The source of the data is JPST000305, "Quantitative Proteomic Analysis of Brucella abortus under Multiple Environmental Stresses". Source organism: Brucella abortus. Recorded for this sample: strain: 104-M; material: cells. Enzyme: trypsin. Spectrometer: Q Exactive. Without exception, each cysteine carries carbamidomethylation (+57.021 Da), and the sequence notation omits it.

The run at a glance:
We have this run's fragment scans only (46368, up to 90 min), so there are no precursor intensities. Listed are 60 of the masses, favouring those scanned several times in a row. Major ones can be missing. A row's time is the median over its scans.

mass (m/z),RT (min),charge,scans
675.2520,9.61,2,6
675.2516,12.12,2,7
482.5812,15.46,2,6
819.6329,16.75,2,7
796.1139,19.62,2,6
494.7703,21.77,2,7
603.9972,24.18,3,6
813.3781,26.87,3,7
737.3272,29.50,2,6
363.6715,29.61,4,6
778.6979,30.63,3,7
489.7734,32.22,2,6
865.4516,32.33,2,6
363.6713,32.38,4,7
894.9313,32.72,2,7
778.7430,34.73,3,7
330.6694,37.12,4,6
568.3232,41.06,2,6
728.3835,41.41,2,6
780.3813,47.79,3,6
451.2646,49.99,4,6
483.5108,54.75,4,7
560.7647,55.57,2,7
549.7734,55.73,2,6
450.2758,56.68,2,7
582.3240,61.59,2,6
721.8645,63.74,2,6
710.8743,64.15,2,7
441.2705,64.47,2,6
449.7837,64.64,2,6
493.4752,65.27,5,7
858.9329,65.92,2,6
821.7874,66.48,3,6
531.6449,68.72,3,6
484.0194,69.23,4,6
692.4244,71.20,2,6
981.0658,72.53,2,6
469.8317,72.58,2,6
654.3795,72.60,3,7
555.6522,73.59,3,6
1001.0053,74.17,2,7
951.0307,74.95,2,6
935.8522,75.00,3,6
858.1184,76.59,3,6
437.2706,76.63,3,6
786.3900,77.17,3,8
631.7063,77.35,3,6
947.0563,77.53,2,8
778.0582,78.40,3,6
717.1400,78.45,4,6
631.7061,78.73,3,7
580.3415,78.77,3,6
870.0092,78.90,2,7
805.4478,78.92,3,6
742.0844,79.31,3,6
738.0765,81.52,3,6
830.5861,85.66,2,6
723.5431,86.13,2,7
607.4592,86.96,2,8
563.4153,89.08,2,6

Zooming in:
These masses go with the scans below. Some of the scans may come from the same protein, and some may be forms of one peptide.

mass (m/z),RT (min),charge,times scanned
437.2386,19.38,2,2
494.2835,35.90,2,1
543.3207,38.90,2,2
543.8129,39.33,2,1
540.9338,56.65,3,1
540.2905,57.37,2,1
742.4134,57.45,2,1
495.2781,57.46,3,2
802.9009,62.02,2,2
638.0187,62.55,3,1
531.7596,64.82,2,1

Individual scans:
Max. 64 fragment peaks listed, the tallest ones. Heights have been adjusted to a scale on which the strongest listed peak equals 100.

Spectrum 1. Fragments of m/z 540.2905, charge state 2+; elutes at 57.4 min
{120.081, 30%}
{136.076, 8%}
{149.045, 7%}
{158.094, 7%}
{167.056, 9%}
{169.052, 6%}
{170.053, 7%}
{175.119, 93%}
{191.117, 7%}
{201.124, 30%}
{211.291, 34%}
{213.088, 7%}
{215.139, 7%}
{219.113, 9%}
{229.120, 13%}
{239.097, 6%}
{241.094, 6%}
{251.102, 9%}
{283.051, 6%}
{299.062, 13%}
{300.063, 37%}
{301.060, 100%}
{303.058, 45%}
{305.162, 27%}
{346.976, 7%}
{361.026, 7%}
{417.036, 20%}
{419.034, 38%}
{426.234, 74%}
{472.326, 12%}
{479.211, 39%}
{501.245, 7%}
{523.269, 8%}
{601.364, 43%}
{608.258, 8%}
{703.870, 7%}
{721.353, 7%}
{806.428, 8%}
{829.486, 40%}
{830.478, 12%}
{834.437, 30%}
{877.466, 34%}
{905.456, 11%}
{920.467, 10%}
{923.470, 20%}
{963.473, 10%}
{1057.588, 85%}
Match: VELDELLAR, carrying a sodium ion in place of a proton (+21.982 Da) at an undetermined site [fairly confident, 90%]
Protein: D-3-phosphoglycerate dehydrogenase (serA-1, Q57BJ5)
Marked peaks:
* 175.119 = y1
* 472.326 = y4
* 601.364 = y5
* 829.486 = y7
* 251.102 = b2
* 479.211 = b4
* 608.258 = b5
* 834.437 = b7
* 905.456 = b8
* 158.094 = y1-NH3
* 963.473 = y8-NH3
* 806.428 = a7
* 877.466 = a8

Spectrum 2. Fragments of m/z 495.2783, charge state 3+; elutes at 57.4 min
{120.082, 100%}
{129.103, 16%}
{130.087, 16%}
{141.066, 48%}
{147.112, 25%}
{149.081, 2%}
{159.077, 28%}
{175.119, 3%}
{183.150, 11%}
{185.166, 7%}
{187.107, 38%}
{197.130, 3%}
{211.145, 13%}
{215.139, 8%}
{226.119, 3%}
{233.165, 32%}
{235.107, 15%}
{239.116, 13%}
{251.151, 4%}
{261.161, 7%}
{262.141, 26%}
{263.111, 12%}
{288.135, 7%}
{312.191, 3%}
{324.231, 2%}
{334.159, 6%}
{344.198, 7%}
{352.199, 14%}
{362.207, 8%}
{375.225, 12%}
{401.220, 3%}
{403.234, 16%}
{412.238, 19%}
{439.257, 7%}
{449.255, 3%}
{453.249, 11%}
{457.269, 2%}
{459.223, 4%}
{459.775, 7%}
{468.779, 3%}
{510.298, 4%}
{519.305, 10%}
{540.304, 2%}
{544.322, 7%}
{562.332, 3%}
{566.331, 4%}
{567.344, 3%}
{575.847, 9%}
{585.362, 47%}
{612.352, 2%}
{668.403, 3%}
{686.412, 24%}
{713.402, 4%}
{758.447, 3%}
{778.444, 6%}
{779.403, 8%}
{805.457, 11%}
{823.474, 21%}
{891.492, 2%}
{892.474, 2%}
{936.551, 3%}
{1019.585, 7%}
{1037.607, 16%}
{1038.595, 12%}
Match: ADFITLHTPLIDK [confident, 99%]
Protein: D-3-phosphoglycerate dehydrogenase (serA-1, Q57BJ5)
Marked peaks:
* 147.112 = y1
* 262.141 = y2
* 375.225 = y3
* 585.362 = y5
* 686.412 = y6
* 823.474 = y7
* 412.238 = y7^2+
* 936.551 = y8
* 468.779 = y8^2+
* 1037.607 = y9
* 519.305 = y9^2+
* 575.847 = y10^2+
* 129.103 = y1-H2O
* 130.087 = y1-NH3
* 567.344 = y5-H2O
* 668.403 = y6-H2O
* 805.457 = y7-H2O
* 403.234 = y7-H2O^2+
* 459.775 = y8-H2O^2+
* 1019.585 = y9-H2O
* 510.298 = y9-H2O^2+
* 159.077 = a2
* 183.150 = int. PL-CO
* 197.130 = int. IT-H2O
* 211.145 = int. PL
* 215.139 = int. IT
* 233.165 = int. FI-CO
* 239.116 = int. HT
* 251.151 = int. LH
* 261.161 = int. FI
* 312.191 = int. TPL
* 324.231 = int. PLI
* 344.198 = int. FIT-H2O
* 352.199 = int. TLH
* 362.207 = int. FIT
* 439.257 = int. PLID
* 449.255 = int. LHTP
* 453.249 = int. TLHT
* 120.082 = imm F

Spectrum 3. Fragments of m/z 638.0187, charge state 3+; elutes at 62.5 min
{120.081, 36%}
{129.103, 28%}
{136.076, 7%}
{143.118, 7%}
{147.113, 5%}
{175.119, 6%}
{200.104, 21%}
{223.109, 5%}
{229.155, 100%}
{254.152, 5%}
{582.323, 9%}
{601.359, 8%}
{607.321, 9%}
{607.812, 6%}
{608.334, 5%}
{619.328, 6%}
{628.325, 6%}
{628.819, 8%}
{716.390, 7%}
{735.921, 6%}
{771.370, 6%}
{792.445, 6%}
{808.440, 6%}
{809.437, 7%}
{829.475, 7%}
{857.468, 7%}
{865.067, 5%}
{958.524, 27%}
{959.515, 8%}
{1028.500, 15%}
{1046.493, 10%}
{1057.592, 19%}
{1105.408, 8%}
Relative to scan 1, this peptide measures about 832.47 Da heavier. Recurring here: that scan's y1, y5 and y7.
Match: AQELGVEKVELDELLAR [confident, 99%]
Protein: D-3-phosphoglycerate dehydrogenase (serA-1, Q57BJ5)
Marked peaks:
* 175.119 = y1
* 601.359 = y5
* 716.390 = y6
* 829.475 = y7
* 958.524 = y8
* 1057.592 = y9
* 735.921 = y13^2+
* 792.445 = y14^2+
* 200.104 = b2

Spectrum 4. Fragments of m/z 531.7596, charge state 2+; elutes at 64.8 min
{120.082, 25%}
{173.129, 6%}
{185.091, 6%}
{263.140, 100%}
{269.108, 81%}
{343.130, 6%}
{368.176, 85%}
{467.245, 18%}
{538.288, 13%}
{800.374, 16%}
Match: MHVVAFDPF [confident, 99%]
Protein: D-3-phosphoglycerate dehydrogenase (serA-1, Q57BJ5)
Marked peaks:
* 263.140 = y2
* 269.108 = b2
* 368.176 = b3
* 467.245 = b4
* 800.374 = b7
* 120.082 = imm F

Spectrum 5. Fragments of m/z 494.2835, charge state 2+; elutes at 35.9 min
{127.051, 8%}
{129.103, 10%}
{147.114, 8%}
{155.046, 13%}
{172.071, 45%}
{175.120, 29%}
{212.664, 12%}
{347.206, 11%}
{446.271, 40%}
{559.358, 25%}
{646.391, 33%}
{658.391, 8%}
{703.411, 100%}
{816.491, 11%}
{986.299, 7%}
Match: GNIGSIVATR [confident, 99%]
Protein: D-3-phosphoglycerate dehydrogenase (serA-1, Q57BJ5)
Marked peaks:
* 175.120 = y1
* 347.206 = y3
* 446.271 = y4
* 559.358 = y5
* 646.391 = y6
* 703.411 = y7
* 816.491 = y8
* 172.071 = b2
* 155.046 = b2-NH3

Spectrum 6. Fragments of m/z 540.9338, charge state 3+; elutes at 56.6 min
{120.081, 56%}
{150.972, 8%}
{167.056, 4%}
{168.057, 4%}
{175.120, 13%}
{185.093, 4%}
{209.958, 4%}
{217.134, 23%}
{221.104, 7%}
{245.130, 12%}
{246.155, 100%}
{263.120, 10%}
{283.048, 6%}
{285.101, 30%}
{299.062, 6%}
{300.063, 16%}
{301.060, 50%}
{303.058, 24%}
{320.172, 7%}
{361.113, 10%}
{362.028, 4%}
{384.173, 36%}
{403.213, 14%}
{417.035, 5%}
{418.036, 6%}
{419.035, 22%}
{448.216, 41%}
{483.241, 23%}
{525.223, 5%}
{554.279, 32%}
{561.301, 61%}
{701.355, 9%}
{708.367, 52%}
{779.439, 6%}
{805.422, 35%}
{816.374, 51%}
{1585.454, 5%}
Match: M(ox)HVVAFDPFLSDAR [confident, 98%]
Protein: D-3-phosphoglycerate dehydrogenase (serA-1, Q57BJ5)
Marked peaks:
* 175.120 = y1
* 246.155 = y2
* 448.216 = y4
* 561.301 = y5
* 708.367 = y6
* 805.422 = y7
* 403.213 = y7^2+
* 285.101 = b2
* 384.173 = b3
* 483.241 = b4
* 554.279 = b5
* 701.355 = b6
* 816.374 = b7
* 221.104 = b2-CH4SO
* 320.172 = b3-CH4SO
* 217.134 = int. PF-CO
* 245.130 = int. PF
* 120.081 = imm F

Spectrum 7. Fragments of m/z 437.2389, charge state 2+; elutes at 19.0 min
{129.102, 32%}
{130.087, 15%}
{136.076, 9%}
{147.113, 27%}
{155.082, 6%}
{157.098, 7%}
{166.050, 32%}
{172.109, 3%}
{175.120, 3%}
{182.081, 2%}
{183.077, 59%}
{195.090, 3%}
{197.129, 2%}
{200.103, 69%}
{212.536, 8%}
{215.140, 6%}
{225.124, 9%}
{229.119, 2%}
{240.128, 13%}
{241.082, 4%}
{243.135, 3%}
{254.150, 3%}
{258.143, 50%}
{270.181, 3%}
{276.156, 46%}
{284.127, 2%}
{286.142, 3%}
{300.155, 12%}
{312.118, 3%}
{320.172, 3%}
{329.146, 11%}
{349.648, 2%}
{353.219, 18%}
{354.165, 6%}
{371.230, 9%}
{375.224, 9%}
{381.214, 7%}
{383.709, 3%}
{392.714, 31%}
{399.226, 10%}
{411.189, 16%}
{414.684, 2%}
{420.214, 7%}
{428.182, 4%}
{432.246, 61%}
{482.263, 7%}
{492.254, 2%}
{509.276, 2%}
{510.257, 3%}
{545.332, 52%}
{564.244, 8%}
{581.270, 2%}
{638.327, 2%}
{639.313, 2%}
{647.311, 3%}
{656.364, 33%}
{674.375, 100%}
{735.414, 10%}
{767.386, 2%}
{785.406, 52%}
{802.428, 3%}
Match: AQELGVEK [confident, 99%]
Protein: D-3-phosphoglycerate dehydrogenase (serA-1, Q57BJ5)
Marked peaks:
* 147.113 = y1
* 276.156 = y2
* 375.224 = y3
* 432.246 = y4
* 545.332 = y5
* 674.375 = y6
* 802.428 = y7
* 200.103 = b2
* 329.146 = b3
* 129.102 = y1-H2O
* 130.087 = y1-NH3
* 258.143 = y2-H2O
* 656.364 = y6-H2O
* 785.406 = y7-NH3
* 392.714 = y7-H2O^2+
* 183.077 = b2-NH3
* 312.118 = b3-NH3
* 172.109 = a2
* 157.098 = int. GV
* 215.140 = int. EL-CO
* 225.124 = int. EL-H2O
* 229.119 = int. VE
* 243.135 = int. EL
* 270.181 = int. LGV
* 286.142 = int. GVE
* 300.155 = int. ELG
* 399.226 = int. ELGV

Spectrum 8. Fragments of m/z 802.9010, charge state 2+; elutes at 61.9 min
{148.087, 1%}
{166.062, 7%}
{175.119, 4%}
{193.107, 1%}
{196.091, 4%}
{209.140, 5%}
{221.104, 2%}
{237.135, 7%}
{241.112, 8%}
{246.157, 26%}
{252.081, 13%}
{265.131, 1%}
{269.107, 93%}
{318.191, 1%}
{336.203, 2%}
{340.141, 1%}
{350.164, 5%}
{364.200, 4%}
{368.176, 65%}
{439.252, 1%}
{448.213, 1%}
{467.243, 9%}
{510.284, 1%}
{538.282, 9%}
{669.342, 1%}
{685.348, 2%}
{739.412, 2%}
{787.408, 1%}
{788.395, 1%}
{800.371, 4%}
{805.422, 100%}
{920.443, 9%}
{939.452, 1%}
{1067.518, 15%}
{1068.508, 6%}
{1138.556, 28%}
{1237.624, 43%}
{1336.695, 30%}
Relative to scan 6, this peptide measures about 15.99 Da lighter. Shared peaks include scan 6's y1, y2, y4 and y7. Moved by the same mass: that scan's b2 to 269.107, b3 to 368.176, b4 to 467.243, b5 to 538.282, b6 to 685.348.
Match: MHVVAFDPFLSDAR [confident, 99%]
Protein: D-3-phosphoglycerate dehydrogenase (serA-1, Q57BJ5)
Marked peaks:
* 175.119 = y1
* 246.157 = y2
* 448.213 = y4
* 805.422 = y7
* 920.443 = y8
* 1067.518 = y9
* 1138.556 = y10
* 1237.624 = y11
* 1336.695 = y12
* 269.107 = b2
* 368.176 = b3
* 467.243 = b4
* 538.282 = b5
* 685.348 = b6
* 800.371 = b7
* 787.408 = y7-H2O
* 788.395 = y7-NH3
* 350.164 = b3-H2O
* 241.112 = a2
* 439.252 = a4
* 510.284 = a5
* 209.140 = int. HV-CO
* 237.135 = int. HV
* 336.203 = int. HVV

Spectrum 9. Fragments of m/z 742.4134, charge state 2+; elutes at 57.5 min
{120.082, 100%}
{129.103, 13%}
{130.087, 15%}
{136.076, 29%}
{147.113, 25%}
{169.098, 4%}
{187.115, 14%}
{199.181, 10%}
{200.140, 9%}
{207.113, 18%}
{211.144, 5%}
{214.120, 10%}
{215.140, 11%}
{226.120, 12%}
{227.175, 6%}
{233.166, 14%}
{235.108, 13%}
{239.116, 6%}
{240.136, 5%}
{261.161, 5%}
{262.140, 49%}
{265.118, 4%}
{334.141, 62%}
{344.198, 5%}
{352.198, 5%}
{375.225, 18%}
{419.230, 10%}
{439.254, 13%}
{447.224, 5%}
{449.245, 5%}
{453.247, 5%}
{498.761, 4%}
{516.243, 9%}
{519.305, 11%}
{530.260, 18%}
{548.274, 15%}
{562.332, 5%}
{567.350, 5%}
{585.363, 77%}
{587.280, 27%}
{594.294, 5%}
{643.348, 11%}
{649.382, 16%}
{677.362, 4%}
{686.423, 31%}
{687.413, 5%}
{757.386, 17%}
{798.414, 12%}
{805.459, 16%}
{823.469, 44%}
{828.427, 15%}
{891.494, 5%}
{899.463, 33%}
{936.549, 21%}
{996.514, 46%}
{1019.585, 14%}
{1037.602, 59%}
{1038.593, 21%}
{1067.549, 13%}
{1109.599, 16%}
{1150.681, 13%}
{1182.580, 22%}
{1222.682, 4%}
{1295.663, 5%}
The same neutral mass as scan 2, at another charge and at about the same time. Recurring here: scan 2's y1, y2, y3, y5, y7, y8, y9 and y9^2+.
Match: ADFITLHTPLIDK [confident, 99%]
Protein: D-3-phosphoglycerate dehydrogenase (serA-1, Q57BJ5)
Marked peaks:
* 147.113 = y1
* 262.140 = y2
* 375.225 = y3
* 585.363 = y5
* 823.469 = y7
* 936.549 = y8
* 1037.602 = y9
* 519.305 = y9^2+
* 1150.681 = y10
* 649.382 = y11^2+
* 334.141 = b3
* 447.224 = b4
* 548.274 = b5
* 798.414 = b7
* 899.463 = b8
* 996.514 = b9
* 498.761 = b9^2+
* 1109.599 = b10
* 1222.682 = b11
* 129.103 = y1-H2O
* 130.087 = y1-NH3
* 567.350 = y5-H2O
* 805.459 = y7-H2O
* 1019.585 = y9-H2O
* 530.260 = b5-H2O
* 643.348 = b6-H2O
* 419.230 = a4
* 199.181 = int. LI-CO
* 211.144 = int. PL
* 215.140 = int. IT
* 227.175 = int. LI
* 233.166 = int. FI-CO
* 239.116 = int. HT
* 261.161 = int. FI
* 352.198 = int. TLH
* 439.254 = int. PLID
* 453.247 = int. TLHT
* 120.082 = imm F

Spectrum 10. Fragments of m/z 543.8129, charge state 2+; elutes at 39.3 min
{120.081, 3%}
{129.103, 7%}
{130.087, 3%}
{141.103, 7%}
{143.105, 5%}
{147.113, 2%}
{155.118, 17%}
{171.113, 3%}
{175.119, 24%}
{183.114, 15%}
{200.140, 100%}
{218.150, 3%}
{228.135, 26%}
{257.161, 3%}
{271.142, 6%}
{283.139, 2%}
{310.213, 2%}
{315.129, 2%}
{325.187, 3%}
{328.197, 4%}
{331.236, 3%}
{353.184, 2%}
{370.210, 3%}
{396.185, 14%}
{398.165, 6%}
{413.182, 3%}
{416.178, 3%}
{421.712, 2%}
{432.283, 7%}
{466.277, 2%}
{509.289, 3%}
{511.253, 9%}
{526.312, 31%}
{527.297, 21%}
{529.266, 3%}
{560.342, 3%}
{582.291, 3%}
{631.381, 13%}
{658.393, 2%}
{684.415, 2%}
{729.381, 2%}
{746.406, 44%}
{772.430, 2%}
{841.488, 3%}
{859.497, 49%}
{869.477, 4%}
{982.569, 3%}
Match: NIIN(deam)AQTLAK [confident, 99%]
Protein: D-3-phosphoglycerate dehydrogenase (serA-1, Q57BJ5)
Marked peaks:
* 147.113 = y1
* 218.150 = y2
* 331.236 = y3
* 432.283 = y4
* 560.342 = y5
* 631.381 = y6
* 746.406 = y7
* 859.497 = y8
* 228.135 = b2
* 869.477 = b8
* 129.103 = y1-H2O
* 130.087 = y1-NH3
* 729.381 = y7-NH3
* 841.488 = y8-H2O
* 200.140 = a2
* 315.129 = int. N(deam)AQ
* 416.178 = int. N(deam)AQT

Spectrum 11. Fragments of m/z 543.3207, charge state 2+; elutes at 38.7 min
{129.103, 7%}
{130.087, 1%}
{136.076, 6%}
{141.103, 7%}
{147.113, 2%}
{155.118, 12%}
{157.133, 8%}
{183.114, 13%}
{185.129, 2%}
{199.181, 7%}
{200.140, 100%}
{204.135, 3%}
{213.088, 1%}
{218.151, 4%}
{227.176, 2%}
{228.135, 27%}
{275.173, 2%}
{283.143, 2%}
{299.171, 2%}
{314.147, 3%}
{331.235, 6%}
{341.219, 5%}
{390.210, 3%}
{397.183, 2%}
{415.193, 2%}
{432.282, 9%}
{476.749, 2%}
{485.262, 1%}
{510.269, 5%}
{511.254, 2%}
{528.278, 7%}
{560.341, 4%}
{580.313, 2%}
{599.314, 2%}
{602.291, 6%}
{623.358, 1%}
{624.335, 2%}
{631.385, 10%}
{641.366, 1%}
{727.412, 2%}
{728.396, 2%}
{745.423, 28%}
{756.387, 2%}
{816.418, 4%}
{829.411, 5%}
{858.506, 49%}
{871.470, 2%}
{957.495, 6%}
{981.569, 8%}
Relative to scan 10, this peptide measures about 0.98 Da lighter. The peaks in common include scan 10's b2, y1, y2, y3, y4, y5 and y6. Shifted by that mass: that scan's y7 to 745.423, y8 to 858.506.
Match: NIINAQTLAK [confident, 99%]
Protein: D-3-phosphoglycerate dehydrogenase (serA-1, Q57BJ5)
Marked peaks:
* 147.113 = y1
* 218.151 = y2
* 331.235 = y3
* 432.282 = y4
* 560.341 = y5
* 631.385 = y6
* 745.423 = y7
* 858.506 = y8
* 228.135 = b2
* 341.219 = b3
* 129.103 = y1-H2O
* 130.087 = y1-NH3
* 727.412 = y7-H2O
* 728.396 = y7-NH3
* 200.140 = a2
* 157.133 = int. LA-CO
* 185.129 = int. LA
* 199.181 = int. II-CO
* 227.176 = int. II
* 299.171 = int. INA
* 314.147 = int. NAQ
* 415.193 = int. NAQT

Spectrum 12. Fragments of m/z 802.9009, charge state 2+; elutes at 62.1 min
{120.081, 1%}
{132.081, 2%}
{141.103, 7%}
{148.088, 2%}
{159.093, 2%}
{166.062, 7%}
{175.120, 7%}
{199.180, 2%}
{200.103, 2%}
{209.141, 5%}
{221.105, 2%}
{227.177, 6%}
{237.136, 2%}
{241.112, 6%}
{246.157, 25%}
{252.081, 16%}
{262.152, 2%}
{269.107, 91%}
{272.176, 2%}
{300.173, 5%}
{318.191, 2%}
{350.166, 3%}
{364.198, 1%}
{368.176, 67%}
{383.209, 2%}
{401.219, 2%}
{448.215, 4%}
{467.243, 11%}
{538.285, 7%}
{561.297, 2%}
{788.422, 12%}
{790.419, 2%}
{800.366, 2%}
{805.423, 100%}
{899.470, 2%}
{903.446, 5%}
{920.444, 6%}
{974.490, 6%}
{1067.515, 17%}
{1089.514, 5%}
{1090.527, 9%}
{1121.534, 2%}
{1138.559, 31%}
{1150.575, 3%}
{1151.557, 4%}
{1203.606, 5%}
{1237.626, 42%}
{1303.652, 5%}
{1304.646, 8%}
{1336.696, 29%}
The same precursor as scan 8 and at about the same time. The peaks in common include that scan's y2, y4, y7, y8, y9, y10, y11 and y12.
Match: MHVVAFDPFLSDAR [confident, 99%]
Protein: D-3-phosphoglycerate dehydrogenase (serA-1, Q57BJ5)
Marked peaks:
* 175.120 = y1
* 246.157 = y2
* 448.215 = y4
* 561.297 = y5
* 805.423 = y7
* 920.444 = y8
* 1067.515 = y9
* 1138.559 = y10
* 1237.626 = y11
* 1336.696 = y12
* 269.107 = b2
* 368.176 = b3
* 467.243 = b4
* 538.285 = b5
* 800.366 = b7
* 1121.534 = y10-NH3
* 350.166 = b3-H2O
* 241.112 = a2
* 209.141 = int. HV-CO
* 237.136 = int. HV
* 120.081 = imm F

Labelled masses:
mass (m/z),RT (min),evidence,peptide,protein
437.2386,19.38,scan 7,AQELGVEK,serA-1
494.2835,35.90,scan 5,GNIGSIVATR,serA-1
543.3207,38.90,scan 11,NIINAQTLAK,serA-1
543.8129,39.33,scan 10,NIIN(deam)AQTLAK,serA-1
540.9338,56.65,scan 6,M(ox)HVVAFDPFLSDAR,serA-1
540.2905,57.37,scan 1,VELDELLAR with a sodium ion in place of a proton (+21.982 Da); the site is not settled,serA-1
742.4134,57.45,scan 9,ADFITLHTPLIDK,serA-1
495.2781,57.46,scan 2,ADFITLHTPLIDK,serA-1
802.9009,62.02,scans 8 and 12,MHVVAFDPFLSDAR,serA-1
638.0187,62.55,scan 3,AQELGVEKVELDELLAR,serA-1
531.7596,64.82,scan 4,MHVVAFDPF,serA-1

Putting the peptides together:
- Scans 1, 2, 3, 4, 5, 6, 7, 8, 9, 10, 11 and 12: 8 peptides of D-3-phosphoglycerate dehydrogenase (serA-1, Q57BJ5). These scans cover residues 152-161, 167-210 and 213-222 of its 533 residues.